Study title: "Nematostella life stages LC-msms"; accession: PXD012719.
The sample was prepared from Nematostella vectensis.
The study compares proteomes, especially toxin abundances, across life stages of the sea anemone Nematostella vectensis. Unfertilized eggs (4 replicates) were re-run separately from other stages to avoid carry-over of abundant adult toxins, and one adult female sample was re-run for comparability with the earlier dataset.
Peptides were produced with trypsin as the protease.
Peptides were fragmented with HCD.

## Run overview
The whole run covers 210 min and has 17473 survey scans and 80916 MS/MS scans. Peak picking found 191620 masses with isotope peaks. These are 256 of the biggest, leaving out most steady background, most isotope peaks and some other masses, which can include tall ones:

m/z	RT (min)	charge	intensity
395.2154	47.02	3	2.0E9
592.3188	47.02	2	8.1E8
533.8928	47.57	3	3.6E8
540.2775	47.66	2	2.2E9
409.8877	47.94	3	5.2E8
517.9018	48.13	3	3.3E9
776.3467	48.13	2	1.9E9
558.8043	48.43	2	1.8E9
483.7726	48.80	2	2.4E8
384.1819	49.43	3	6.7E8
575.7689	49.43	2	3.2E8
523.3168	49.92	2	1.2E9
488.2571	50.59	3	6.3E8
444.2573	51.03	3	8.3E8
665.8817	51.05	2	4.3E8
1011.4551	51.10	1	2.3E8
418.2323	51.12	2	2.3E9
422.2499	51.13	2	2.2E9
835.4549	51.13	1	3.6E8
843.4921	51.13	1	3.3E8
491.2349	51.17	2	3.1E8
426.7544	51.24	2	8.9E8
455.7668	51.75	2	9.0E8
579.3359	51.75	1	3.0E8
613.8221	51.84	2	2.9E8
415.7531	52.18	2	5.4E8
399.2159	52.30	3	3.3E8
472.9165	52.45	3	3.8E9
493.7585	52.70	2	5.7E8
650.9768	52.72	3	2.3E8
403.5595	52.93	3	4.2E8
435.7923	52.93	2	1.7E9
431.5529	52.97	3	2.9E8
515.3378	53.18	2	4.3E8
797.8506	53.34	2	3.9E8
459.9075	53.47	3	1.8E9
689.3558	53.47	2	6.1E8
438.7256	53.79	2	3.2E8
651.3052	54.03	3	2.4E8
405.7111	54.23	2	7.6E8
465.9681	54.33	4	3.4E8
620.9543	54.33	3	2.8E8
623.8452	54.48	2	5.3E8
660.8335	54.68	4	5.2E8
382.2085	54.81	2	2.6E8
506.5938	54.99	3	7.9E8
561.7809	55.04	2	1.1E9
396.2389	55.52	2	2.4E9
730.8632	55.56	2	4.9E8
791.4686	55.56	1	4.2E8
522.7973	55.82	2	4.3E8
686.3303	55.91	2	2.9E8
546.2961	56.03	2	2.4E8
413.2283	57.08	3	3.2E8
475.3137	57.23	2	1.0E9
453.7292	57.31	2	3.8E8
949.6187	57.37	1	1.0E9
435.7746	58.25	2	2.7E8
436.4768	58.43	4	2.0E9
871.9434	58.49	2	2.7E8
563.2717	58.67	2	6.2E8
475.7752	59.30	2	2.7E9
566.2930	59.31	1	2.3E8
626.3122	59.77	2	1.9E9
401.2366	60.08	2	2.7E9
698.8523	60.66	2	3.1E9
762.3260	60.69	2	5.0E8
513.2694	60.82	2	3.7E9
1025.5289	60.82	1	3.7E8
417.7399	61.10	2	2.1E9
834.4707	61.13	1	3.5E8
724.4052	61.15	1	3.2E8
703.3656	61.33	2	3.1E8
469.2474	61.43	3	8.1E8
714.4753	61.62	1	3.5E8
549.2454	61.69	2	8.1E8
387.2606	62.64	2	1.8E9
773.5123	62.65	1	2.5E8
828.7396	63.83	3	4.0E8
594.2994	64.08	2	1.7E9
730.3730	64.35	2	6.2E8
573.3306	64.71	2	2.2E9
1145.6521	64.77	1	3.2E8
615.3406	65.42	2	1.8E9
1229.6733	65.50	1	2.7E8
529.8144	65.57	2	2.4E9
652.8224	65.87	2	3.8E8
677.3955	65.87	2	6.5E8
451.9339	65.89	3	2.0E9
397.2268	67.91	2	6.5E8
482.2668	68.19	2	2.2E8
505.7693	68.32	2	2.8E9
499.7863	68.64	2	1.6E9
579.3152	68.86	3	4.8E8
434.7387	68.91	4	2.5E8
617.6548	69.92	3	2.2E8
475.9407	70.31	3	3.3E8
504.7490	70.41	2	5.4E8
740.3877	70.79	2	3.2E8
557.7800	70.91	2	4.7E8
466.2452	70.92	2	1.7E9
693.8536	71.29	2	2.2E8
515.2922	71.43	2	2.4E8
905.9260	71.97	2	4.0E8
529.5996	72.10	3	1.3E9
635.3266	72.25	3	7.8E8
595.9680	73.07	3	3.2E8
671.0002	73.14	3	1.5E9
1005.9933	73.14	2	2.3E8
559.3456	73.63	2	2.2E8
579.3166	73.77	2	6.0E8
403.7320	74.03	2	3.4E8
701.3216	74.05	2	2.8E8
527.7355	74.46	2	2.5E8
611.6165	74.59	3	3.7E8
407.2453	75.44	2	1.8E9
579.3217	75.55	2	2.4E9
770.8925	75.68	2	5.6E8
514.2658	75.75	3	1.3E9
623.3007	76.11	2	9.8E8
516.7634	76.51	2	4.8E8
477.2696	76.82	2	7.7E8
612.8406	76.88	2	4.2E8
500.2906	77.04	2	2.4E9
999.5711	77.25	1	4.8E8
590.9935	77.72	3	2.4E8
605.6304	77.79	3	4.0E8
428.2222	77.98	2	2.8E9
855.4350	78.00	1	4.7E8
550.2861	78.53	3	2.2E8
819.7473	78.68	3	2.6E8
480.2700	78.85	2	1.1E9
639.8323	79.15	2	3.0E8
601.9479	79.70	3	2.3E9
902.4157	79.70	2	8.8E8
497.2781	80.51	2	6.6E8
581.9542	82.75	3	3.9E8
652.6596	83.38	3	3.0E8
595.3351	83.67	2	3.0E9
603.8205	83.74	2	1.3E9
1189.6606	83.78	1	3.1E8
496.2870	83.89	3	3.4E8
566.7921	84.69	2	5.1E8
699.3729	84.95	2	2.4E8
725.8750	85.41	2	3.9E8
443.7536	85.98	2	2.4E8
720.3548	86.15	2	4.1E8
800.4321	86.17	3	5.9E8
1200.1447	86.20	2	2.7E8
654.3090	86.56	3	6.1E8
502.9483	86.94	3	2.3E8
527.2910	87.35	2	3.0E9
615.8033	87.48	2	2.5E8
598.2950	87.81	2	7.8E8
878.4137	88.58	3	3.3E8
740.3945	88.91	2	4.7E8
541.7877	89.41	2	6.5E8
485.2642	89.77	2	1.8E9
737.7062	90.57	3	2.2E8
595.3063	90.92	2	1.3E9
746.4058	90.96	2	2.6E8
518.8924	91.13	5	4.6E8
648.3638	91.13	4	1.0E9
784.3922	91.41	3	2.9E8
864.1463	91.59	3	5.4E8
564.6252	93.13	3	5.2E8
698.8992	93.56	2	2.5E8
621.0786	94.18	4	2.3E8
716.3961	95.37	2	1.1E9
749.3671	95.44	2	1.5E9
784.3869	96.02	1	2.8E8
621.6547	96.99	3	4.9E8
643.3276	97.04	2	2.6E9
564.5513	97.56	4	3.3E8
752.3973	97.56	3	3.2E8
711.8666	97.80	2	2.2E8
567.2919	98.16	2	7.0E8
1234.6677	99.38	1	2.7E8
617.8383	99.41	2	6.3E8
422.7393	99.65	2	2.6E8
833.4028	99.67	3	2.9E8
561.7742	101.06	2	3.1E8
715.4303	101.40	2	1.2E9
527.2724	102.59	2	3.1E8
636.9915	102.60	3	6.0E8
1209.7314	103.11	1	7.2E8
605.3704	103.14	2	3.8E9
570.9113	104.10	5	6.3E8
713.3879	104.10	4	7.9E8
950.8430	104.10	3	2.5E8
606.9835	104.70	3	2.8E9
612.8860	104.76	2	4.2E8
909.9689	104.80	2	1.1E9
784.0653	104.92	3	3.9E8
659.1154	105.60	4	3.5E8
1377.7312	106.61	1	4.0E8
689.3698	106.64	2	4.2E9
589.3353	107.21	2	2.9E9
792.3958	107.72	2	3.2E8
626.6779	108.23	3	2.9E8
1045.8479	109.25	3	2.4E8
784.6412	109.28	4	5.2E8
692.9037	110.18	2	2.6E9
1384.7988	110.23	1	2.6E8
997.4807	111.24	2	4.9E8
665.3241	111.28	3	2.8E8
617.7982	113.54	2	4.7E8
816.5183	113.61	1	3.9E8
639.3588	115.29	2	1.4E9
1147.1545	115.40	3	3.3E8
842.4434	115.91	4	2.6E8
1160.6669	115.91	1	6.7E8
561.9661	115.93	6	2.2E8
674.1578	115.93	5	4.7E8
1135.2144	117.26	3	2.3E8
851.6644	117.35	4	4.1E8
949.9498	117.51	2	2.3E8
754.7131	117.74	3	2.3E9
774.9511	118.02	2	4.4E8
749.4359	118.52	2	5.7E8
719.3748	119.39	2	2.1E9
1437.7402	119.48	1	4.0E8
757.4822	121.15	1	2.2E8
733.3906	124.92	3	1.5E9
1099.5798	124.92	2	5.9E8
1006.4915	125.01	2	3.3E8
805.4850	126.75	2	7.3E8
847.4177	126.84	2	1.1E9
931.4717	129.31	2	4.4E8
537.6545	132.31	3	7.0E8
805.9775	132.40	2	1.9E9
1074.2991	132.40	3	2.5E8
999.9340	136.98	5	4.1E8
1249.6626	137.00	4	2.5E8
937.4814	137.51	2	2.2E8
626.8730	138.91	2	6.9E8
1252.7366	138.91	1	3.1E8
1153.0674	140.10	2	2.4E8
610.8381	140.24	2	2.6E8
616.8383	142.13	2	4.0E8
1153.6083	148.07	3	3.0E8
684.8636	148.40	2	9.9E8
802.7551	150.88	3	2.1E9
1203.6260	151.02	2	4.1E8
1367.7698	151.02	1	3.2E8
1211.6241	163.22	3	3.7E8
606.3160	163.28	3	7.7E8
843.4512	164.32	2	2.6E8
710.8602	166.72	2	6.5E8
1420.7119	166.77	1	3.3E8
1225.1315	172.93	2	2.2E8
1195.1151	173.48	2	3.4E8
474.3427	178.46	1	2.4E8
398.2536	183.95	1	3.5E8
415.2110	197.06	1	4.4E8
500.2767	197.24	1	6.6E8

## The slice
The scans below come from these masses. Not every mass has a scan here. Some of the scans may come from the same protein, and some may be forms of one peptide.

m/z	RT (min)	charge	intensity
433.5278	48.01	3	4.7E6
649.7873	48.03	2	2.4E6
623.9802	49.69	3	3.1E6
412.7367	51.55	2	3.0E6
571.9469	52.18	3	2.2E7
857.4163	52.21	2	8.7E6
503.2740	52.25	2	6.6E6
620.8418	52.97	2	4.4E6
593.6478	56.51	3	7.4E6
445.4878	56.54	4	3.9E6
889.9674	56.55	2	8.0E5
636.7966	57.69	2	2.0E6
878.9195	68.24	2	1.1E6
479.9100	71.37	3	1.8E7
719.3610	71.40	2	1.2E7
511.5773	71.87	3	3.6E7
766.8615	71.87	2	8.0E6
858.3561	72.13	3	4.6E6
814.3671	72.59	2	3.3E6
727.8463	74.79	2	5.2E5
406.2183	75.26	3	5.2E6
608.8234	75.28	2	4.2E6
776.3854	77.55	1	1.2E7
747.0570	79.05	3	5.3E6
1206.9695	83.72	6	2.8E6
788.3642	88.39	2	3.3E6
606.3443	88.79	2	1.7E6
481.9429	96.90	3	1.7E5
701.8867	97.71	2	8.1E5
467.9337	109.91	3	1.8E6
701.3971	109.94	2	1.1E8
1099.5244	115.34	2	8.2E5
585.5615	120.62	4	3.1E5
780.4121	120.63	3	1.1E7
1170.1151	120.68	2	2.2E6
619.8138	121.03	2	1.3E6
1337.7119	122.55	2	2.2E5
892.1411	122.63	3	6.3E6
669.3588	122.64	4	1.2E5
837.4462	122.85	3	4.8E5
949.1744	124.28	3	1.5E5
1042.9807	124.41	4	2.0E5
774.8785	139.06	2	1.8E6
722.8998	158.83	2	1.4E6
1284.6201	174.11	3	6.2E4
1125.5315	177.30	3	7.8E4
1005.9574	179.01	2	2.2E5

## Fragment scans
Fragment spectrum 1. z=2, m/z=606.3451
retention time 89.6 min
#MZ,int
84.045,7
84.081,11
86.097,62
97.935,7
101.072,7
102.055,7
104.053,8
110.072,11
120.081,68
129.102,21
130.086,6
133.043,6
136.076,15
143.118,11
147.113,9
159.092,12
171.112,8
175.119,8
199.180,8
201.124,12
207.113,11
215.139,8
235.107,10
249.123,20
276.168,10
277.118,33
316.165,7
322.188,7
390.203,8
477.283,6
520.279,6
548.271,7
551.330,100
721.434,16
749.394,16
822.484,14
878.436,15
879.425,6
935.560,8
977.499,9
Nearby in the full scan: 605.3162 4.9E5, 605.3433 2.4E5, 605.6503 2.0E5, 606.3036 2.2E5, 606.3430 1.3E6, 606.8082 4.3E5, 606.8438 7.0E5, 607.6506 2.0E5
Peak identities:
mz,ion
84.05,imm E-H2O
84.08,imm K-NH3
86.10,imm L/I
102.06,a1
120.08,imm F
175.12,y1
201.12,internal IS
215.14,internal IT
249.12,a2
276.17,internal FK
277.12,b2
390.20,b3
520.28,a5
548.27,b5
551.33,y4
822.48,y7
935.56,y8
Best candidate: EFISAITFKR (prob. 0.95)
From: C2H2-type domain-containing protein (NEMVEDRAFT_v1g21003, A7S2E0)

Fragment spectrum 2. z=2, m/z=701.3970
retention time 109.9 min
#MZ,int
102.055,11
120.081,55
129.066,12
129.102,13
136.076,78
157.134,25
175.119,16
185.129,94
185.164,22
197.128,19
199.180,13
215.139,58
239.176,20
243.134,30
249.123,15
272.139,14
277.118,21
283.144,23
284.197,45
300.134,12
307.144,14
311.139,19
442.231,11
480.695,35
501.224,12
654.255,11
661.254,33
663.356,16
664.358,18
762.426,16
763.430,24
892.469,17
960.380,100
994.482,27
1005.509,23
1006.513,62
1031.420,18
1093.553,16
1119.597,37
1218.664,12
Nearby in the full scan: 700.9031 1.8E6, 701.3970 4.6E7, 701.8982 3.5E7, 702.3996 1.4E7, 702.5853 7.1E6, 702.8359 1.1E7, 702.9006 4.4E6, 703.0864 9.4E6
Peak identities:
mz,ion
102.06,imm E
120.08,imm F
157.13,a2
175.12,y1
185.13,b2
284.20,b3
663.36,y5
762.43,y6
1005.51,y8
Best candidate: IAVINEVNNFLR (prob. 0.99)
From: Uncharacterized protein (NEMVEDRAFT_v1g236715, A7RX67)

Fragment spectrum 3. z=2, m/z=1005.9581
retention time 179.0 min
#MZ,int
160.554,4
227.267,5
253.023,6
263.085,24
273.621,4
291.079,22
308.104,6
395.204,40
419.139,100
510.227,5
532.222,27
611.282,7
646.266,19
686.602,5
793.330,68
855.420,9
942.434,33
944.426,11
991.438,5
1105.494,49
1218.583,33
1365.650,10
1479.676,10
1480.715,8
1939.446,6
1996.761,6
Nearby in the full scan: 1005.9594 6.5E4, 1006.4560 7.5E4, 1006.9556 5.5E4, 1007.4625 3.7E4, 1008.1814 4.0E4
Peak identities:
mz,ion
263.09,a2
291.08,b2
395.20,y3
419.14,b3
510.23,y4
532.22,b4
611.28,y5
646.27,b5
793.33,b6
942.43,y8
1105.49,y9
1218.58,y10
1365.65,y11
1479.68,y12
Best candidate: C[Pyro-carbamidomethyl]FQLNFIYSMLTDGYR (prob. 0.75)
From: Uncharacterized protein (NEMVEDRAFT_v1g236715, A7RX67), if the peptide is right

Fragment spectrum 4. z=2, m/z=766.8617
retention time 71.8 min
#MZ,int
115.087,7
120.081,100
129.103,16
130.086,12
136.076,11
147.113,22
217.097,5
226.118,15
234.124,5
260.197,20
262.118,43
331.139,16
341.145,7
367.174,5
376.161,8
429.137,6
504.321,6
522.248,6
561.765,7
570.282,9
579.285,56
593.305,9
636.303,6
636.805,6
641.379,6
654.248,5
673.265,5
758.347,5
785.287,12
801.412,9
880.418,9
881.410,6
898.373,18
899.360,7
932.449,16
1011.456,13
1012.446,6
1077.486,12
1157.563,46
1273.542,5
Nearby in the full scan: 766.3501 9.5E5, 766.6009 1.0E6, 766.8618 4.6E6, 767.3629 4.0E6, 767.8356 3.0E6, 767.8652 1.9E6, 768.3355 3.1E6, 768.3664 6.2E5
Peak identities:
mz,ion
120.08,imm F
129.10,y1-H2O
130.09,y1-NH3
147.11,y1
226.12,internal PQ
234.12,a3
260.20,y2
262.12,b3
376.16,b4
429.14,internal MC[Carbamidomethyl]H
504.32,y4
522.25,y8-NH3++
579.29,y9++
636.30,y10++
636.81,y10++ iso1
641.38,y5
654.25,internal PQMC[Carbamidomethyl]H
758.35,parent-NH3++
785.29,internal PQMC[Carbamidomethyl]HM
801.41,y6
932.45,y7
1157.56,y9
Best candidate: GGFNPQMC[Carbamidomethyl]HMIIK (prob. 0.99)
From: Uncharacterized protein (NEMVEDRAFT_v1g236715, A7RX67)

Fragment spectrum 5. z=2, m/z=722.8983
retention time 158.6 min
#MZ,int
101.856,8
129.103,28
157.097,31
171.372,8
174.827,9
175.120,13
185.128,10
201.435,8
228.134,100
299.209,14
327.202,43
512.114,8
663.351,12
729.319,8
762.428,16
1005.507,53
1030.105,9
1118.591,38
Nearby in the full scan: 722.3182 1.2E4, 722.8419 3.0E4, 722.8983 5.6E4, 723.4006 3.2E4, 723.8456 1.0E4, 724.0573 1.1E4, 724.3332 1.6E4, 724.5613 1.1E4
Against scan 2, this peptide measures about 43.00 Da heavier. The peaks in common include scan 2's y1, y5, y6 and y8. Moved by the same mass: that scan's b2 to 228.13, b3 to 327.20.
Peak identities:
mz,ion
129.10,a1
157.10,b1
175.12,y1
228.13,b2
299.21,a3
327.20,b3
663.35,y5
762.43,y6
1005.51,y8
1118.59,y9
Best candidate: [Carbamyl]-IAVINEVNNFLR (prob. 0.90)
From: Uncharacterized protein (NEMVEDRAFT_v1g236715, A7RX67)

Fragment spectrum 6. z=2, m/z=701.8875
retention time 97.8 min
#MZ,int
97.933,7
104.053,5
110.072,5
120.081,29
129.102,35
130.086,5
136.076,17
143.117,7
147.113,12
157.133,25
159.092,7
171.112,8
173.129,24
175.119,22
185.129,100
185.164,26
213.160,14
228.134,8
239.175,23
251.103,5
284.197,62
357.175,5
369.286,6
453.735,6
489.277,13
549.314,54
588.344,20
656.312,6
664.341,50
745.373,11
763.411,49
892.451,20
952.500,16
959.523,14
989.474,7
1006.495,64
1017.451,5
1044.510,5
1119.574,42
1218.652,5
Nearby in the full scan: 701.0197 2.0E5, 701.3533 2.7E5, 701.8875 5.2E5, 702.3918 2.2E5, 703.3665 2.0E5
Compared with scan 2, the neutral mass is about 0.98 Da heavier. Recurring here: scan 2's b2, b3 and y1. Shifted by that mass: scan 2's y5 to 664.34, y6 to 763.41, y8 to 1006.50.
Peak identities:
mz,ion
120.08,imm F
143.12,internal AV-CO
157.13,a2
171.11,internal AV
175.12,y1
185.13,b2
185.16,internal VI-CO
213.16,internal VI
228.13,internal IN
284.20,b3
357.18,internal INE
549.31,y4
664.34,y5
763.41,y6
892.45,y7
989.47,y8-NH3
1006.50,y8
1119.57,y9
1218.65,y10
Best candidate: IAVINEVN[Deamidated]NFLR (prob. 0.98)
From: Uncharacterized protein (NEMVEDRAFT_v1g236715, A7RX67)

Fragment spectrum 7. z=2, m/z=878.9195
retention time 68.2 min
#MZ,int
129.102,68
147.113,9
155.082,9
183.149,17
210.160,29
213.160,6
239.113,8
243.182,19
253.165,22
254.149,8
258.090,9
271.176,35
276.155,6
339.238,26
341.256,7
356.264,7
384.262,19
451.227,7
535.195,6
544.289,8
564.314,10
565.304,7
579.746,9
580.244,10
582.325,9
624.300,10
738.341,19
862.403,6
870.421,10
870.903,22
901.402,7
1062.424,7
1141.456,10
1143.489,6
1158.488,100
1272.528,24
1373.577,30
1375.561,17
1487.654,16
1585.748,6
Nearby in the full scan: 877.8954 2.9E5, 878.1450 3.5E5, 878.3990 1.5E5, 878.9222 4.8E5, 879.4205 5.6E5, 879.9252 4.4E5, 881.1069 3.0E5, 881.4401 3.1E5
Peak identities:
mz,ion
129.10,y1-H2O
147.11,y1
213.16,internal VI
243.18,a2
253.17,b2-H2O
254.15,b2-NH3
258.09,internal PC[Carbamidomethyl]
271.18,b2
276.16,y2
356.26,a3
384.26,b3
535.20,internal NPC[Carbamidomethyl]Y
579.75,y9++
580.24,y9++ iso1
582.33,b5-NH3
624.30,y5
738.34,y6
901.40,y7
1141.46,y9-NH3
1158.49,y9
1272.53,y10
1373.58,y11
Best candidate: [Carbamyl]-KVITNPC[Carbamidomethyl]YNSNFEK (prob. 0.60) / K[Carbamyl]VITNPC[Carbamidomethyl]YNSNFEK (prob. 0.25)
These differ only in where the modification sits.
From: Uncharacterized protein (NEMVEDRAFT_v1g236715, A7RX67)

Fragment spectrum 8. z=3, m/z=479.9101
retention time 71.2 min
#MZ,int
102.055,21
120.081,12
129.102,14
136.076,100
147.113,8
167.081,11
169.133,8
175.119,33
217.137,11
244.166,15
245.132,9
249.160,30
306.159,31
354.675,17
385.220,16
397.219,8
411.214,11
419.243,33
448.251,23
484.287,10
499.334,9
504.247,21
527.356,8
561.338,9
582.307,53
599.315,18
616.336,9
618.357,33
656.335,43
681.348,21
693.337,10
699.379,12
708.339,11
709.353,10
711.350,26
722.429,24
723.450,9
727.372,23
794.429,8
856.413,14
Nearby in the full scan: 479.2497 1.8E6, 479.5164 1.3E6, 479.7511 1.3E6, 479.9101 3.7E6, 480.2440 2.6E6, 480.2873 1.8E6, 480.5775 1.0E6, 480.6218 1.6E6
Peak identities:
mz,ion
102.06,imm E
120.08,b2-NH3++
136.08,imm Y
175.12,y1
217.14,internal LM-CO
245.13,internal LM
306.16,y2
385.22,b3
419.24,y3
484.29,b4
582.31,y4
599.32,b5
656.34,b6
693.34,y5-H2O
699.38,a7
711.35,y5
727.37,b7
856.41,b8
Best candidate: RVEVDGAEYLMR (prob. 0.99)
From: Uncharacterized protein (NEMVEDRAFT_v1g236715, A7RX67)

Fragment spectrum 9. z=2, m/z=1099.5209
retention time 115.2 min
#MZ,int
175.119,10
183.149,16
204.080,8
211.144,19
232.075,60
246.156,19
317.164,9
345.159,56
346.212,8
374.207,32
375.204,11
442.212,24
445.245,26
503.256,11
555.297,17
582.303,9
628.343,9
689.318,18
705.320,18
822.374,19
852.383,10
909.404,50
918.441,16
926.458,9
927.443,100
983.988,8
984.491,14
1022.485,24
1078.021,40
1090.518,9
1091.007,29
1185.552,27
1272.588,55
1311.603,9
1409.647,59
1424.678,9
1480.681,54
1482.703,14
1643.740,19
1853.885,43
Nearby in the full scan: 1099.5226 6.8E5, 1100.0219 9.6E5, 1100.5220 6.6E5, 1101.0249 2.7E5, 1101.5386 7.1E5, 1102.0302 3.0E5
Peak identities:
mz,ion
175.12,y1
183.15,internal LP-CO
204.08,a2
211.14,internal LP
232.08,b2
246.16,y2
317.16,a3
345.16,b3
374.21,internal PLY
375.20,y3
442.21,b4
445.25,internal PLYA
503.26,y4
555.30,b5
582.30,internal PLYAH
689.32,y6
705.32,y12++
822.37,y14++
852.38,y7
909.40,y8
918.44,y16-H2O++
926.46,b8
927.44,y16++
983.99,y17++
984.49,y17++ iso1
1022.49,y9
1090.52,parent-H2O++
1091.01,parent-NH3++
1185.55,y10
1272.59,y11
1409.65,y12
1480.68,y13
1643.74,y14
1853.89,y16
Best candidate: [Carbamyl]-GMLPLYAHSYLGYGEQEAR (prob. 0.90)
From: Uncharacterized protein (NEMVEDRAFT_v1g236715, A7RX67)

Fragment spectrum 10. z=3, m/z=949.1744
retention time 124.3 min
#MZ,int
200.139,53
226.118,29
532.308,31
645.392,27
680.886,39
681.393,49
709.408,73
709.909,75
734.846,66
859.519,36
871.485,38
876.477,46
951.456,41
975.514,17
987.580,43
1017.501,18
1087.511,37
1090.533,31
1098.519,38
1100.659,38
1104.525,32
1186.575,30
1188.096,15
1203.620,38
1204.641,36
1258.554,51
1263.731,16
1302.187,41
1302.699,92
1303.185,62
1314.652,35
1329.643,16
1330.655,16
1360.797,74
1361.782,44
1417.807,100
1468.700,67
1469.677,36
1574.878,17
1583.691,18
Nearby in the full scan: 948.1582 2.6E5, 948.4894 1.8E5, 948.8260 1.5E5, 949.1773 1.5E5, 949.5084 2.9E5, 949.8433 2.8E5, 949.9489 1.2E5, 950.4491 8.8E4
Peak identities:
mz,ion
200.14,internal AK
226.12,b2-NH3
532.31,y5
645.39,y6
680.89,y12++
681.39,y12++ iso1
709.41,y13++
709.91,y13++ iso1
734.85,b16-NH3++
859.52,y8
871.49,y17++
987.58,y9
1017.50,b10
1087.51,b11-NH3
1100.66,y10
1104.53,b11
1263.73,y11
1302.19,y26++
1302.70,y26++ iso1
1329.64,b14
1330.66,b14 iso1
1360.80,y12
1417.81,y13
1468.70,b16-NH3
Best candidate: [Carbamyl]-AKPGLSSFGESPAGVGPYLQTLIEGAKK (prob. 0.35)
From: Uncharacterized protein (NEMVEDRAFT_v1g236715, A7RX67), if the peptide is right

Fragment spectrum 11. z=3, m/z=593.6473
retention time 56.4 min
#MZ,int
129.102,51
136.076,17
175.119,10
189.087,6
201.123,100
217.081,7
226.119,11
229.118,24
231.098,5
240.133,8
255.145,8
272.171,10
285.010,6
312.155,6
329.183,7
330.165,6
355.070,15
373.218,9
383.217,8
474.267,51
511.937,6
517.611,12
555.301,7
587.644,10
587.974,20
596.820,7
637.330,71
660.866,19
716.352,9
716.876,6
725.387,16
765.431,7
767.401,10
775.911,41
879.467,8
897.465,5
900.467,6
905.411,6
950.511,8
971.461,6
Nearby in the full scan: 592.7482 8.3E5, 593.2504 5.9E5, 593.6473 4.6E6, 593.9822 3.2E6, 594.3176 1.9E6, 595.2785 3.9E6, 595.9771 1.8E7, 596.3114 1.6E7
Peak identities:
mz,ion
136.08,imm Y
175.12,y1
201.12,a2
229.12,b2
231.10,internal TE
255.15,y2-NH3
272.17,y2
312.16,b3-H2O
330.17,b3
373.22,y3
383.22,y6++
474.27,y4
517.61,y13+++
555.30,y14+++
587.64,parent-H2O+++
587.97,parent-NH3+++
596.82,y10++
637.33,y5
660.87,y11++
716.35,b6
716.88,y12-NH3++
725.39,y12++
765.43,y6
767.40,y13-NH3++
775.91,y13++
879.47,y7
900.47,b8
950.51,y8
Best candidate: DLTEKELANKYTTPR (prob. 0.99)
From: Uncharacterized protein (NEMVEDRAFT_v1g236715, A7RX67)

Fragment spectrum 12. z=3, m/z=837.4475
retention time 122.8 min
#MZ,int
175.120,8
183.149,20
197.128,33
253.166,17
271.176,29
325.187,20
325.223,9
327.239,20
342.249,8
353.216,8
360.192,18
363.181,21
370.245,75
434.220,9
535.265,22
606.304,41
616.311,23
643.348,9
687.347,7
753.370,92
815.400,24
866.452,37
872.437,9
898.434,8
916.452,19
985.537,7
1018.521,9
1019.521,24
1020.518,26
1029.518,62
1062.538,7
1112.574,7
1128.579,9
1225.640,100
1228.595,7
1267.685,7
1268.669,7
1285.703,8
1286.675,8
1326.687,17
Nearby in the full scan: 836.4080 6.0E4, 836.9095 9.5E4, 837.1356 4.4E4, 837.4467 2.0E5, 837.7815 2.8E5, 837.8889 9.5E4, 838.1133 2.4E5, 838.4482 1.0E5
Peak identities:
mz,ion
175.12,y1
197.13,internal VP
253.17,b2-H2O
271.18,b2
325.19,internal PVQ
342.25,a3
353.22,b3-NH3
360.19,internal PVY
363.18,y3
370.25,b3
434.22,y4
535.27,y5
606.30,y6
616.31,internal PVQYQ
643.35,b11++
687.35,internal PVQYQA
753.37,y7
866.45,y8
985.54,b8
1029.52,y9
1062.54,y19-NH3++
1128.58,y10
1225.64,y11
1267.69,b11-H2O
1268.67,b11-NH3
1285.70,b11
1326.69,y12
Best candidate: [Carbamyl]-KVVPVQYQAQTPVYLFATAGMR (prob. 0.90)
From: Uncharacterized protein (NEMVEDRAFT_v1g236715, A7RX67)

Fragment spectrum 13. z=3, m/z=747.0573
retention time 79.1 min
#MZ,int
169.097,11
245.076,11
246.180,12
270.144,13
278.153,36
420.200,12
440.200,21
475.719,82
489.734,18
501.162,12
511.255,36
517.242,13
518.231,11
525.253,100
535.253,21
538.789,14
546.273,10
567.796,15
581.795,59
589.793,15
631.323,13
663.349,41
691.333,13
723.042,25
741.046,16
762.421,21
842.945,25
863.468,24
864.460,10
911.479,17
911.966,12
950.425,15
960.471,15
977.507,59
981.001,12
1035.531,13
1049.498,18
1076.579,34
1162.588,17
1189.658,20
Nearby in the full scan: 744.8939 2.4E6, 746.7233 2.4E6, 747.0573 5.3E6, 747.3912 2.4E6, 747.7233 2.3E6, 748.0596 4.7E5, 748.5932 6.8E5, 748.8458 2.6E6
Peak identities: -
Best candidate: unidentified

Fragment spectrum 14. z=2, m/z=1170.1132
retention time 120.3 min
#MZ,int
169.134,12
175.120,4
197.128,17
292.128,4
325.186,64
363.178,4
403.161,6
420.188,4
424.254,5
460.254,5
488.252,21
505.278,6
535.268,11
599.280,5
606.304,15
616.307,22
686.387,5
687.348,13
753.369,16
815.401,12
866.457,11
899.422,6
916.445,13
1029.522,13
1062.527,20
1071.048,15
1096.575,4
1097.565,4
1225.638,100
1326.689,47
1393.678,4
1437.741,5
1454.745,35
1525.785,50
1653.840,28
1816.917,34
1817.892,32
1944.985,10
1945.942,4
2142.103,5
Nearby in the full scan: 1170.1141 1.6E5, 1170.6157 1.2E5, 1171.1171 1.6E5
Compared with scan 12, this peptide measures about 171.11 Da lighter. The peaks in common include scan 12's y3, y5, y6, y7, y8, y9, y11 and y12.
Peak identities:
mz,ion
169.13,internal VP-CO
175.12,y1
197.13,internal VP
292.13,internal QY
325.19,internal PVQ
363.18,y3
420.19,internal QYQ
424.25,internal VPVQ
488.25,internal PVQY
535.27,y5
606.30,y6
616.31,internal PVQYQ
686.39,b6
687.35,internal PVQYQA
753.37,y7
866.46,y8
1029.52,y9
1062.53,y19-NH3++
1071.05,y19++
1096.58,b10-H2O
1097.57,b10-NH3
1225.64,y11
1326.69,y12
1437.74,y13-NH3
1454.75,y13
1525.79,y14
1653.84,y15
1816.92,y16
1944.99,y17
Best candidate: VVPVQYQAQTPVYLFATAGMR (prob. 0.99)
From: Uncharacterized protein (NEMVEDRAFT_v1g236715, A7RX67)

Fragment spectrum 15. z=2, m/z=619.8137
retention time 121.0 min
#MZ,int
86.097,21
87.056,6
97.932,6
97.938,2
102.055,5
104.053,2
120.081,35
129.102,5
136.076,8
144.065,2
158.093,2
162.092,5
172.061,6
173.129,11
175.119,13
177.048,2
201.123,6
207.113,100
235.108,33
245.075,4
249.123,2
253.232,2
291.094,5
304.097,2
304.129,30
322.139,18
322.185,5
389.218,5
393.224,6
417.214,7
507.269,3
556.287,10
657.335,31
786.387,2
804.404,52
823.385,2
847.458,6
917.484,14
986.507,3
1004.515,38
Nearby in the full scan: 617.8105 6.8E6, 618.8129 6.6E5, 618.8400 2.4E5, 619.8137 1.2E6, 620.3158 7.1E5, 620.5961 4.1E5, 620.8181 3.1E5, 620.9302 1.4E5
Peak identities:
mz,ion
86.10,imm L/I
120.08,imm F
136.08,imm Y
158.09,y1-NH3
173.13,internal SL-CO
175.12,y1
201.12,internal SL
207.11,a2
235.11,b2
249.12,internal FT
304.13,b3-H2O
322.14,b3
322.19,y2
393.22,y3
417.21,b4-H2O
556.29,y4
657.34,y5
786.39,y6-H2O
804.40,y6
917.48,y7
986.51,y8-H2O
1004.52,y8
Best candidate: SFSLFTYAFR (prob. 0.99)
From: Uncharacterized protein (NEMVEDRAFT_v1g236715, A7RX67)

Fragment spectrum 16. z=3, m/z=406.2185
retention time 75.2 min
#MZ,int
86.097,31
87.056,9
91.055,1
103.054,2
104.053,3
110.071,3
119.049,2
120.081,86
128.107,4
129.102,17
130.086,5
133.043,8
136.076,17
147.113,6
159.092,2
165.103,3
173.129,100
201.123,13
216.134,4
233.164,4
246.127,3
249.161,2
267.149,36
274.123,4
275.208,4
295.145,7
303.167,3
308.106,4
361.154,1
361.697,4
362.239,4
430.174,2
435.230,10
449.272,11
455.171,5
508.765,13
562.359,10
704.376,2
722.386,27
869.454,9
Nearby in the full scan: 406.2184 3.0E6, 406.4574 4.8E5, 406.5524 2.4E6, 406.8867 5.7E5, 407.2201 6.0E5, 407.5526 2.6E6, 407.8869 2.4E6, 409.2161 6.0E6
Peak identities:
mz,ion
86.10,imm L/I
120.08,imm F
129.10,y1-H2O
130.09,y1-NH3
133.04,imm C(cam)
147.11,y1
173.13,a2
201.12,b2
216.13,y4-H2O++
246.13,internal C[Carbamidomethyl]L-CO
267.15,internal FF-CO
274.12,internal C[Carbamidomethyl]L
275.21,y2
295.15,internal FF
303.17,internal SSK
308.11,internal FC[Carbamidomethyl]
361.15,internal C[Carbamidomethyl]LS
361.70,y6++
362.24,y3
435.23,y7++
449.27,y4
455.17,internal FFC[Carbamidomethyl]
508.77,y8++
562.36,y5
704.38,y6-H2O
722.39,y6
869.45,y7
Best candidate: SLFFC[Carbamidomethyl]LSSKK (prob. 0.99)
From: Uncharacterized protein (NEMVEDRAFT_v1g236715, A7RX67)

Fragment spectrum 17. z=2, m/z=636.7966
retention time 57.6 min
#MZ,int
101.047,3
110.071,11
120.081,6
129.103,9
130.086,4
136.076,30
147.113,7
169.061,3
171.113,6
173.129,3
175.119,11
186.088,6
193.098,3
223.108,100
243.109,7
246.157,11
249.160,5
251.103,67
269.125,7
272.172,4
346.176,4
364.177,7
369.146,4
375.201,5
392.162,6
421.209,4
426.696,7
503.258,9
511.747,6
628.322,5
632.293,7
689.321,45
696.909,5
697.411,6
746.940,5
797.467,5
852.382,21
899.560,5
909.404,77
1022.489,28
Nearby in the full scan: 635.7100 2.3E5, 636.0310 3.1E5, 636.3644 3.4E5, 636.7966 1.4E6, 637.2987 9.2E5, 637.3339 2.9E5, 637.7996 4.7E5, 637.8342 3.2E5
Relative to scan 9, this peptide measures about 925.45 Da lighter. Recurring here: that scan's y1, y2, y3, y4, y6, y7, y8 and y9.
Peak identities:
mz,ion
136.08,imm Y
171.11,internal LG
175.12,y1
223.11,a2
246.16,y2
251.10,b2
346.18,b3-H2O
375.20,y3
421.21,b4
426.70,y7++
503.26,y4
511.75,y9++
632.29,y5
689.32,y6
852.38,y7
909.40,y8
1022.49,y9
Best candidate: SYLGYGEQEAR (prob. 0.99)
From: Uncharacterized protein (NEMVEDRAFT_v1g236715, A7RX67)

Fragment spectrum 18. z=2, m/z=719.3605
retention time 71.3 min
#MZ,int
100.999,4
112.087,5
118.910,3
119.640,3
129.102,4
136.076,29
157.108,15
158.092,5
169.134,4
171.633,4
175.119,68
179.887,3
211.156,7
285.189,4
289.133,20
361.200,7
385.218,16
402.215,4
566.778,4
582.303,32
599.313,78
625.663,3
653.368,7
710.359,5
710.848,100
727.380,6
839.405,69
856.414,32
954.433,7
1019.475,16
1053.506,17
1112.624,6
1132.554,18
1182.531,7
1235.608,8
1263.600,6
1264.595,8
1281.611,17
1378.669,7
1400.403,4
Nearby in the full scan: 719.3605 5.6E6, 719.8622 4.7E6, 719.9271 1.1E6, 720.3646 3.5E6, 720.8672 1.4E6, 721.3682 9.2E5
Same neutral mass as scan 8, in a different charge state and at about the same time. Recurring here: scan 8's b3, b5, b8, y1 and y4.
Peak identities:
mz,ion
112.09,imm R-NH3
136.08,imm Y
157.11,y1-H2O
158.09,y1-NH3
175.12,y1
289.13,y2-NH3
385.22,b3
402.22,y3-NH3
566.78,b10++
582.30,y4
599.31,b5
710.36,parent-H2O++
710.85,parent-NH3++
839.41,y7
856.41,b8
954.43,y8
1019.48,b9
1053.51,y9
1132.55,b10
1235.61,a11
1263.60,b11
1264.60,y11-NH3
1281.61,y11
Best candidate: RVEVDGAEYLMR (prob. 0.99)
From: Uncharacterized protein (NEMVEDRAFT_v1g236715, A7RX67)

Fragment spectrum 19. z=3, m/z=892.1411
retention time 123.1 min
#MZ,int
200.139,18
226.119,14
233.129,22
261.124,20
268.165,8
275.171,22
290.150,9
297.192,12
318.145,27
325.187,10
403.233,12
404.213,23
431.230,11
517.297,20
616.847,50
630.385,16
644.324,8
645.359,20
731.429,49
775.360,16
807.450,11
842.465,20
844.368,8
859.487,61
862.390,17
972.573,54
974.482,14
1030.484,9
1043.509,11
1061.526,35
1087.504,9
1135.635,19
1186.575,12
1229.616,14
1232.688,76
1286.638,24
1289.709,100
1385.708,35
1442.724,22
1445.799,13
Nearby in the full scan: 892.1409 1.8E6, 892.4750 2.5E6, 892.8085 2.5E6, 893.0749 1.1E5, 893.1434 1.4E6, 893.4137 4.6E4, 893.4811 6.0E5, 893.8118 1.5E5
Peak identities:
mz,ion
200.14,b2
226.12,internal PAG
233.13,internal PY-CO
261.12,internal PY
268.17,internal PGL
275.17,y3
297.19,b3
318.15,internal GPY
325.19,internal PAGV
404.21,y4
431.23,internal GPYL
517.30,y5
616.85,y11++
630.39,y6
645.36,y12++
731.43,y7
807.45,y16++
842.47,y8-NH3
859.49,y8
972.57,y9
1043.51,b11-H2O
1061.53,b11
1135.64,y10
1229.62,b13
1232.69,y11
1286.64,b14
1289.71,y12
1385.71,b15
1442.72,b16
1445.80,y14
Best candidate: AKPGLSSFGESPAGVGPYLQTLIEGAK (prob. 0.99)
From: Uncharacterized protein (NEMVEDRAFT_v1g236715, A7RX67)

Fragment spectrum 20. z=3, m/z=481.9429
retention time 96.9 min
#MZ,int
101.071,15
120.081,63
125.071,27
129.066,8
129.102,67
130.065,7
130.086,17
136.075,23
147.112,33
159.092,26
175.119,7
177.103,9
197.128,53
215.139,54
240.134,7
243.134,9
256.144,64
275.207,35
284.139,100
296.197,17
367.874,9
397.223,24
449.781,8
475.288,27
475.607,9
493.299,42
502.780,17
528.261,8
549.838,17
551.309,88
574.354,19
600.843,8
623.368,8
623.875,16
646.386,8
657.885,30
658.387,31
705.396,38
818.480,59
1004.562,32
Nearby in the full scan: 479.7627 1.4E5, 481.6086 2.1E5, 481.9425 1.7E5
Peak identities:
mz,ion
129.10,y1-H2O
130.09,y1-NH3
147.11,y1
159.09,imm W
197.13,internal VP
215.14,a2
243.13,b2
256.14,internal PW-CO
275.21,y2
284.14,internal PW
367.87,y9+++
397.22,internal PWL
475.29,y4
475.61,parent-H2O+++
502.78,y8++
528.26,internal PWLM
551.31,y9++
574.35,y5
600.84,y10++
705.40,y6
818.48,y7
1004.56,y8
Best candidate: EIVPWLMVAEKK picked at isotope +1 (prob. 0.99)
From: Uncharacterized protein (NEMVEDRAFT_v1g223229, A7T734)

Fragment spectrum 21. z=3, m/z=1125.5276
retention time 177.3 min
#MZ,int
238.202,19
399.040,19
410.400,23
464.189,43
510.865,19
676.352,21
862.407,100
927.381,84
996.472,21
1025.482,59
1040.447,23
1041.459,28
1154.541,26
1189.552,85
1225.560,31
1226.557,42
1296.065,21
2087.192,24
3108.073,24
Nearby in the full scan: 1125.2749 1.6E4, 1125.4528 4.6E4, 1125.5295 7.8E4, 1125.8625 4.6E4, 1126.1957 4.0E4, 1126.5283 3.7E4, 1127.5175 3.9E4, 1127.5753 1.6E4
Peak identities:
mz,ion
464.19,y3
676.35,y5
862.41,y7
996.47,b9
1025.48,y8
1189.55,y20++
1225.56,y10
1226.56,y10 iso1
Best candidate: YMEAVAAFLPPIDEMEDIIAEYGEVLC[Carbamidomethyl]ER picked at isotope +1 (prob. 0.60)
From: Uncharacterized protein (NEMVEDRAFT_v1g223229, A7T734), if the peptide is right

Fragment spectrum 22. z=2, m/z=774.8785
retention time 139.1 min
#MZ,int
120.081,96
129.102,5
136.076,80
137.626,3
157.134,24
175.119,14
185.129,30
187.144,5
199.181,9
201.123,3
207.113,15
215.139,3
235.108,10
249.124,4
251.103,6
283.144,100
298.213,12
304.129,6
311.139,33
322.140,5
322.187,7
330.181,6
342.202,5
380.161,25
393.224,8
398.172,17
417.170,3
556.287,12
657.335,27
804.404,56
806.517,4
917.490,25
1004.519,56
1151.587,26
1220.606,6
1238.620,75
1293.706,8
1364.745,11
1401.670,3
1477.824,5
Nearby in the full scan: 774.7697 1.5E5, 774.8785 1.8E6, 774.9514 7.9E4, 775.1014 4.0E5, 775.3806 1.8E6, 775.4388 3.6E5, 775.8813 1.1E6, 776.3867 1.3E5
Compared with scan 15, this peptide measures about 310.13 Da heavier. Shared peaks include scan 15's y1, y2, y3, y4, y5, y6, y7 and y8.
Peak identities:
mz,ion
120.08,imm F
136.08,imm Y
175.12,y1
201.12,internal SL
207.11,internal SF-CO
235.11,internal SF
249.12,internal FT
251.10,internal YS
283.14,a2
304.13,internal SFS-H2O
311.14,b2
322.14,internal SFS
322.19,y2
380.16,b3-H2O
393.22,y3
398.17,b3
556.29,y4
657.34,y5
804.40,y6
917.49,y7
1004.52,y8
1151.59,y9
1220.61,y10-H2O
1238.62,y10
Best candidate: FYSFSLFTYAFR (prob. 0.99)
From: Uncharacterized protein (NEMVEDRAFT_v1g236715, A7RX67)

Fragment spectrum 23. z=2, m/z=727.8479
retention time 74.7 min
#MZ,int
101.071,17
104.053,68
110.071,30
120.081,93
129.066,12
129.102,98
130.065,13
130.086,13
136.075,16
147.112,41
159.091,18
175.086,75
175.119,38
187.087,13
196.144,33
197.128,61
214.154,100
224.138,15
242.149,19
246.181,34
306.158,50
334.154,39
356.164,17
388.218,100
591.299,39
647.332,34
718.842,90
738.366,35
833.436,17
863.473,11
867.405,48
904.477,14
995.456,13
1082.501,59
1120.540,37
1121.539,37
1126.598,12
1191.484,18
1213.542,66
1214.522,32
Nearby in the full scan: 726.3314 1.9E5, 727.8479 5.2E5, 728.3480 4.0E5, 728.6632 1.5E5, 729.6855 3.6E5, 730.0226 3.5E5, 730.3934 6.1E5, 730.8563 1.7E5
Peak identities:
mz,ion
101.07,a1
104.05,imm M
120.08,imm F
129.10,y1-H2O
130.09,y1-NH3
147.11,y1
214.15,a2
224.14,b2-H2O
242.15,b2
246.18,y2
356.16,b3-NH3
591.30,y5
718.84,parent-H2O++
738.37,y6
867.41,y7
995.46,y8
1082.50,y9
1191.48,b10-H2O
1213.54,y10
Best candidate: QLMSQEFSEEVK (prob. 0.99)
From: Activating signal cointegrator 1 (NEMVEDRAFT_v1g180626, A7RPW2)

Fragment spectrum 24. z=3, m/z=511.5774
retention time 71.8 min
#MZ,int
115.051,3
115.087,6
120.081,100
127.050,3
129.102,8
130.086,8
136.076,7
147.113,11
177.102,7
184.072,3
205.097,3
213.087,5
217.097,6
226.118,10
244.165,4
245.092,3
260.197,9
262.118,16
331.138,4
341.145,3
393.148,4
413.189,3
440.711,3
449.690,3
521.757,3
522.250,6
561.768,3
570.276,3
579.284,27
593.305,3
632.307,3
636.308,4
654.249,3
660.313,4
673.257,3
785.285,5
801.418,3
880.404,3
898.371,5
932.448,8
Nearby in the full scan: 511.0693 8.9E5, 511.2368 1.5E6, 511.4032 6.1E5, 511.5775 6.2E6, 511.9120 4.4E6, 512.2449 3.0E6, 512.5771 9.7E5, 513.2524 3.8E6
The same neutral mass as scan 4, at another charge and at about the same time. Shared peaks include that scan's b3, y1, y2, y6, y7, y9++ and y10++.
Peak identities:
mz,ion
115.05,b2
120.08,imm F
129.10,y1-H2O
130.09,y1-NH3
147.11,y1
177.10,internal GF-CO
205.10,internal GF
226.12,internal PQ
260.20,y2
262.12,b3
522.25,y8-NH3++
579.28,y9++
636.31,y10++
654.25,internal PQMC[Carbamidomethyl]H
785.29,internal PQMC[Carbamidomethyl]HM
801.42,y6
932.45,y7
Best candidate: GGFNPQMC[Carbamidomethyl]HMIIK (prob. 0.99)
From: Uncharacterized protein (NEMVEDRAFT_v1g236715, A7RX67)

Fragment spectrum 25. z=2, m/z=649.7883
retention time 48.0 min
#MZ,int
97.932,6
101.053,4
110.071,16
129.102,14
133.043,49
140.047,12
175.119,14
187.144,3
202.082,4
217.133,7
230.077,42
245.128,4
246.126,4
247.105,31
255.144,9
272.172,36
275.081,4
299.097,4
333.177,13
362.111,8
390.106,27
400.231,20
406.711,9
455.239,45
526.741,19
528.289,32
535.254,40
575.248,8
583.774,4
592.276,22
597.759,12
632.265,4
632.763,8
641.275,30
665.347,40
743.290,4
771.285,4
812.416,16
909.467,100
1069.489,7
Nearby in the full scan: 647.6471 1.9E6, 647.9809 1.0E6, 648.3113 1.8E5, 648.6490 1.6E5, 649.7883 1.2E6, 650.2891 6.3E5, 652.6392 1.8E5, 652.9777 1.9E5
Peak identities:
mz,ion
110.07,imm H
133.04,imm C(cam)
175.12,y1
202.08,a2
217.13,internal PF-CO
230.08,b2
245.13,internal PF
255.14,y2-NH3
272.17,y2
275.08,internal NC[Carbamidomethyl]
333.18,y5++
362.11,a3
390.11,b3
400.23,y3
406.71,y6++
455.24,y7++
526.74,y8-NH3++
528.29,y4
535.25,y8++
592.28,y9++
641.28,parent-NH3++
665.35,y5
743.29,a6
771.29,b6
812.42,y6
909.47,y7
1069.49,y8
Best candidate: DNC[Carbamidomethyl]PFHQQPR (prob. 0.99)
From: Uncharacterized protein (NEMVEDRAFT_v1g236715, A7RX67)

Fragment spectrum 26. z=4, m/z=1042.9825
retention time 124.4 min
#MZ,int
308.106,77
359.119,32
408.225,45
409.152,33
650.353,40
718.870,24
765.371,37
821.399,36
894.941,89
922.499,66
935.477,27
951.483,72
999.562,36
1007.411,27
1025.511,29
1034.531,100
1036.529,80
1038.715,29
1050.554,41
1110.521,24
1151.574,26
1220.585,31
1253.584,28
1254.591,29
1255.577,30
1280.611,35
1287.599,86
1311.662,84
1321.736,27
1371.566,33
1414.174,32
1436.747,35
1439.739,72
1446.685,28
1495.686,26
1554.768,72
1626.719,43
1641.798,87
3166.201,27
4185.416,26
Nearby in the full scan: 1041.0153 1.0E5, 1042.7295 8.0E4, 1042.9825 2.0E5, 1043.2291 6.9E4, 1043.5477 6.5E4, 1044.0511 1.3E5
Peak identities: -
Best candidate: unknown
Seems to contain ions of: LAIFSDKFQTGLDLEFNK/2 at m/z 1043.55, with y3 408.23, y5 650.35, b8 922.50, y8 935.48, y9 1036.53, y11 1311.66, b13 1436.75

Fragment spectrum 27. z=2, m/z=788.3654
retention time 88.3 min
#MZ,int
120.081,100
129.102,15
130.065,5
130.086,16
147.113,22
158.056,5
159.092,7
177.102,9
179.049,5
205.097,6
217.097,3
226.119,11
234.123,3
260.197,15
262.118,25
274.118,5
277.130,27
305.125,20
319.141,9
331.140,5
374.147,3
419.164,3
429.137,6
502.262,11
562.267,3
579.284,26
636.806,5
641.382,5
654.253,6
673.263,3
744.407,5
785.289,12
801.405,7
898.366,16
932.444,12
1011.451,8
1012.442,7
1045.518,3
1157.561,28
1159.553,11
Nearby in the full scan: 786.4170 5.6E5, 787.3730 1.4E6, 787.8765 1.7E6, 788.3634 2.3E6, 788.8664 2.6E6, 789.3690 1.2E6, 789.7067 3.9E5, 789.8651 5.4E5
Relative to scan 24, this peptide measures about 43.01 Da heavier. Recurring here: that scan's y1, y2, y6, y7 and y9++. Moved by the same mass: scan 24's b2 to 158.06, b3 to 305.13.
Peak identities:
mz,ion
120.08,imm F
129.10,y1-H2O
130.09,y1-NH3
147.11,y1
158.06,b2
177.10,internal GF-CO
205.10,internal GF
226.12,internal PQ
234.12,internal FN-CO
260.20,y2
262.12,internal FN
277.13,a3
305.13,b3
319.14,internal GFN
419.16,b4
429.14,internal MC[Carbamidomethyl]H
579.28,y9++
641.38,y5
654.25,internal PQMC[Carbamidomethyl]H
785.29,internal PQMC[Carbamidomethyl]HM
801.41,y6
932.44,y7
1157.56,y9
Best candidate: [Carbamyl]-GGFNPQMC[Carbamidomethyl]HMIIK (prob. 0.85)
From: Uncharacterized protein (NEMVEDRAFT_v1g236715, A7RX67)

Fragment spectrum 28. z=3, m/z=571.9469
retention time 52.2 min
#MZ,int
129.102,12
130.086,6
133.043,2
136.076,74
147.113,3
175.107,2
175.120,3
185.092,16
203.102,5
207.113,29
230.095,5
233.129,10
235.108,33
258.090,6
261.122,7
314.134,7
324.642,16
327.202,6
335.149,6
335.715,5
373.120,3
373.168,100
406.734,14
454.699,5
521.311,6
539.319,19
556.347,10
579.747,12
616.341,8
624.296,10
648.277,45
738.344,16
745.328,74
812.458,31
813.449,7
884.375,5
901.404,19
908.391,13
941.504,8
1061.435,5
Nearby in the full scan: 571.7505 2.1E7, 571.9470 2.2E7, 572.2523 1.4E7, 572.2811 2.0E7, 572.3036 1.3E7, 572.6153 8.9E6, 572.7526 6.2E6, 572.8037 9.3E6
Peak identities:
mz,ion
129.10,y1-H2O
130.09,y1-NH3
133.04,imm C(cam)
136.08,imm Y
147.11,y1
327.20,b6++
539.32,b5-NH3
556.35,b5
579.75,y9++
624.30,y5
738.34,y6
884.38,y7-NH3
901.40,y7
1061.44,y8
Best candidate: KVITNPC[Carbamidomethyl]YNSNFEK (prob. 0.90)
From: Uncharacterized protein (NEMVEDRAFT_v1g236715, A7RX67)

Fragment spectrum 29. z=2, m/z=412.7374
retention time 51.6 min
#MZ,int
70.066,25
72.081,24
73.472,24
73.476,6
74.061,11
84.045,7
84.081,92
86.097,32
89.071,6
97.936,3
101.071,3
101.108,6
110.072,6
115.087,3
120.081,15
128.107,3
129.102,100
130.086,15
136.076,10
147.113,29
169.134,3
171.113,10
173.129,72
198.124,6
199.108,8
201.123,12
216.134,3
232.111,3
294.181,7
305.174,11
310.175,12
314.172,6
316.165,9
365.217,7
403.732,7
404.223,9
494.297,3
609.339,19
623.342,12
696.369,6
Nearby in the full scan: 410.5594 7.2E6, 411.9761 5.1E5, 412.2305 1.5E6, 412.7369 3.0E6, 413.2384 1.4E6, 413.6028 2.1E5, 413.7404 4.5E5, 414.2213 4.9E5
Peak identities:
mz,ion
70.07,imm P
84.08,imm K-NH3
101.11,a1
120.08,imm F
129.10,y1-H2O
130.09,y1-NH3
147.11,y1
198.12,b2-H2O
199.11,b2-NH3
216.13,b2
294.18,y2
305.17,y5++
316.17,internal PFA
365.22,y3
403.73,parent-H2O++
404.22,parent-NH3++
609.34,y5
696.37,y6
Best candidate: KSPFAFK (prob. 0.99)
From: Uncharacterized protein (NEMVEDRAFT_v1g236715, A7RX67)

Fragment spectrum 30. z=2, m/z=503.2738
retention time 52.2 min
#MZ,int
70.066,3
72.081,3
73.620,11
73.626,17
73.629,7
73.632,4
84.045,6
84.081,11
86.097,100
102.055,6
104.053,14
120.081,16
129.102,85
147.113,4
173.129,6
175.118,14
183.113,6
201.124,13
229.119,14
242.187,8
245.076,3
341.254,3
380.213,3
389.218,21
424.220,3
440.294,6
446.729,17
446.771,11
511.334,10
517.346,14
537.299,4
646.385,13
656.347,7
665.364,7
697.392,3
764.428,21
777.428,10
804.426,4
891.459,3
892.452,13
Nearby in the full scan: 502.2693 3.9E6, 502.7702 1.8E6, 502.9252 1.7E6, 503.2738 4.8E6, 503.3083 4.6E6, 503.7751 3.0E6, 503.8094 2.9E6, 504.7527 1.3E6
Peak identities:
mz,ion
84.05,imm E-H2O
84.08,imm K-NH3
86.10,imm L/I
102.06,imm E
104.05,imm M
175.12,y1
201.12,a2
229.12,b2
242.19,internal LK
380.21,y6-H2O++
389.22,y6++
446.73,y7++
517.35,y4
646.39,y5
777.43,y6
892.45,y7
Best candidate: IDMETLKR (prob. 0.99)
From: Uncharacterized protein (NEMVEDRAFT_v1g236715, A7RX67)

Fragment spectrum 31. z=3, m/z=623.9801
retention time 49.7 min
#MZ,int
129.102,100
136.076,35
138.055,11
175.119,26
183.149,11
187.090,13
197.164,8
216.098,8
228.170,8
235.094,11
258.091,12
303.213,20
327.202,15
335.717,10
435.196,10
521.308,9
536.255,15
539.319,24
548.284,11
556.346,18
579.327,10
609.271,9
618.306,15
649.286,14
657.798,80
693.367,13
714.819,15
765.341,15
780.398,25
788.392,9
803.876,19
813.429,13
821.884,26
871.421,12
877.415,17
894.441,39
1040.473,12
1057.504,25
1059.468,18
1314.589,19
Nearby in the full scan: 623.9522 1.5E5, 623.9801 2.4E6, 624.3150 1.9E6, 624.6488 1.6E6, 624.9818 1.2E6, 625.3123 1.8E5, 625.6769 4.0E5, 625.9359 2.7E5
Compared with scan 28, the neutral mass is about 156.10 Da heavier. Recurring here: scan 28's b5 and b6++. Moved by the same mass, divided by the ion's charge: that scan's y1 to 303.21 (y2 here), y5 to 780.40 (y6 here), y6 to 894.44 (y7 here), y7 to 1057.50 (y8 here), y9++ to 657.80 (y10++ here).
Peak identities:
mz,ion
136.08,imm Y
175.12,y1
216.10,internal TN
228.17,b2
258.09,internal PC[Carbamidomethyl]
303.21,y2
327.20,b6++
539.32,b5-NH3
556.35,b5
579.33,y4
609.27,y9++
618.31,parent-NH3+++
649.29,y10-NH3++
657.80,y10++
693.37,y5
714.82,y11++
765.34,y12++
780.40,y6
813.43,b7
821.88,y13++
871.42,y14++
877.42,y7-NH3
894.44,y7
1040.47,y8-NH3
1057.50,y8
1314.59,y10
Best candidate: KVITNPC[Carbamidomethyl]YNSNFEKR (prob. 0.99)
From: Uncharacterized protein (NEMVEDRAFT_v1g236715, A7RX67)

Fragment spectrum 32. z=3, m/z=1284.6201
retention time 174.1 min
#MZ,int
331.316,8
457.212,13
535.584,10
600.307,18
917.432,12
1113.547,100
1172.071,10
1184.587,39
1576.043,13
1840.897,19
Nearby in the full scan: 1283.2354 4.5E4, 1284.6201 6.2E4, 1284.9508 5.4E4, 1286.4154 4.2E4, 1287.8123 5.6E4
Peak identities:
mz,ion
457.21,internal PVME
600.31,y5
917.43,y8
1113.55,y10
1184.59,y11
1840.90,y17
Best candidate: FQEC[Carbamidomethyl]NEELQTWFTAIIPVMESLAPVSTEPDNVR picked at isotope +1 (prob. 0.55)
From: Uncharacterized protein (NEMVEDRAFT_v1g223229, A7T734), if the peptide is right

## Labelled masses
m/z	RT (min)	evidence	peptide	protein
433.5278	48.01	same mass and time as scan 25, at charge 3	DNC[Carbamidomethyl]PFHQQPR	Uncharacterized protein (A7RX67)
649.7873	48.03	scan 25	DNC[Carbamidomethyl]PFHQQPR	Uncharacterized protein (A7RX67)
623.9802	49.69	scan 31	KVITNPC[Carbamidomethyl]YNSNFEKR	Uncharacterized protein (A7RX67)
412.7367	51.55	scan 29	KSPFAFK	Uncharacterized protein (A7RX67)
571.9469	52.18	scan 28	KVITNPC[Carbamidomethyl]YNSNFEK	Uncharacterized protein (A7RX67)
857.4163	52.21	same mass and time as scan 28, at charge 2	KVITNPC[Carbamidomethyl]YNSNFEK	Uncharacterized protein (A7RX67)
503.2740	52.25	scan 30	IDMETLKR	Uncharacterized protein (A7RX67)
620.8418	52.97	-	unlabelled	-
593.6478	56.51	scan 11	DLTEKELANKYTTPR	Uncharacterized protein (A7RX67)
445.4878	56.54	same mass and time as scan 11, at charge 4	DLTEKELANKYTTPR	Uncharacterized protein (A7RX67)
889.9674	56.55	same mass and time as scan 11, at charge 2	DLTEKELANKYTTPR	Uncharacterized protein (A7RX67)
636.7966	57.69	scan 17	SYLGYGEQEAR	Uncharacterized protein (A7RX67)
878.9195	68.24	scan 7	[Carbamyl]-KVITNPC[Carbamidomethyl]YNSNFEK (site uncertain)	Uncharacterized protein (A7RX67)
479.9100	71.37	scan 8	RVEVDGAEYLMR	Uncharacterized protein (A7RX67)
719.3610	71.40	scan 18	RVEVDGAEYLMR	Uncharacterized protein (A7RX67)
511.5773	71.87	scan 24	GGFNPQMC[Carbamidomethyl]HMIIK	Uncharacterized protein (A7RX67)
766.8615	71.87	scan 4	GGFNPQMC[Carbamidomethyl]HMIIK	Uncharacterized protein (A7RX67)
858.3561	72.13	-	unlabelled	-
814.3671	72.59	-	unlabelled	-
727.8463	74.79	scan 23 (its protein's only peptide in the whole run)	QLMSQEFSEEVK	Activating signal cointegrator 1 (A7RPW2) (rests on one peptide)
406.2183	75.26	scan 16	SLFFC[Carbamidomethyl]LSSKK	Uncharacterized protein (A7RX67)
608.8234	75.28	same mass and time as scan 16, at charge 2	SLFFC[Carbamidomethyl]LSSKK	Uncharacterized protein (A7RX67)
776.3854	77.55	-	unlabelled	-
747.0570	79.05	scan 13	unlabelled	-
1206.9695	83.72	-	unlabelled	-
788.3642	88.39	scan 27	[Carbamyl]-GGFNPQMC[Carbamidomethyl]HMIIK	Uncharacterized protein (A7RX67)
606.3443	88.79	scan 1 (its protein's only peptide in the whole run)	EFISAITFKR	C2H2-type domain-containing protein (A7S2E0) (rests on one peptide)
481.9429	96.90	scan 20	EIVPWLMVAEKK picked at isotope +1	Uncharacterized protein (A7T734)
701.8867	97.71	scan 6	IAVINEVN[Deamidated]NFLR	Uncharacterized protein (A7RX67)
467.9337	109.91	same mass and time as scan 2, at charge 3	IAVINEVNNFLR	Uncharacterized protein (A7RX67)
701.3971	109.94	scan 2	IAVINEVNNFLR	Uncharacterized protein (A7RX67)
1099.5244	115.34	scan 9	[Carbamyl]-GMLPLYAHSYLGYGEQEAR	Uncharacterized protein (A7RX67)
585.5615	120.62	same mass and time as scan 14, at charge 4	VVPVQYQAQTPVYLFATAGMR	Uncharacterized protein (A7RX67)
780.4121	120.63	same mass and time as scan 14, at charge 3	VVPVQYQAQTPVYLFATAGMR	Uncharacterized protein (A7RX67)
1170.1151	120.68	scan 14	VVPVQYQAQTPVYLFATAGMR	Uncharacterized protein (A7RX67)
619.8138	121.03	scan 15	SFSLFTYAFR	Uncharacterized protein (A7RX67)
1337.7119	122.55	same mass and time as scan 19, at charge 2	AKPGLSSFGESPAGVGPYLQTLIEGAK	Uncharacterized protein (A7RX67)
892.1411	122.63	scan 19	AKPGLSSFGESPAGVGPYLQTLIEGAK	Uncharacterized protein (A7RX67)
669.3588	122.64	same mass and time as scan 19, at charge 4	AKPGLSSFGESPAGVGPYLQTLIEGAK	Uncharacterized protein (A7RX67)
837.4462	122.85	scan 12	[Carbamyl]-KVVPVQYQAQTPVYLFATAGMR	Uncharacterized protein (A7RX67)
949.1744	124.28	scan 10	[Carbamyl]-AKPGLSSFGESPAGVGPYLQTLIEGAKK (only a guess)	Uncharacterized protein (A7RX67), if the peptide is right
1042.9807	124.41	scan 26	unlabelled	-
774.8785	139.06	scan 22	FYSFSLFTYAFR	Uncharacterized protein (A7RX67)
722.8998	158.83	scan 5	[Carbamyl]-IAVINEVNNFLR	Uncharacterized protein (A7RX67)
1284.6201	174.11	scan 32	FQEC[Carbamidomethyl]NEELQTWFTAIIPVMESLAPVSTEPDNVR picked at isotope +1 (uncertain)	Uncharacterized protein (A7T734), if the peptide is right
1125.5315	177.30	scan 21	YMEAVAAFLPPIDEMEDIIAEYGEVLC[Carbamidomethyl]ER picked at isotope +1 (uncertain)	Uncharacterized protein (A7T734), if the peptide is right
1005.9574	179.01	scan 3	C[Pyro-carbamidomethyl]FQLNFIYSMLTDGYR (uncertain)	Uncharacterized protein (A7RX67), if the peptide is right

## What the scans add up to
- Scans 2, 4, 5, 6, 7, 8, 9, 11, 12, 14, 15, 16, 17, 18, 19, 22, 24, 25, 27, 28, 29, 30 and 31: 17 peptides of Uncharacterized protein (NEMVEDRAFT_v1g236715, A7RX67). These scans cover residues 70-118, 126-137, 141-147, 213-231, 247-305, 310-321, 333-340 and 349-363 of its 411 residues. Scans 3 and 10 may belong here too.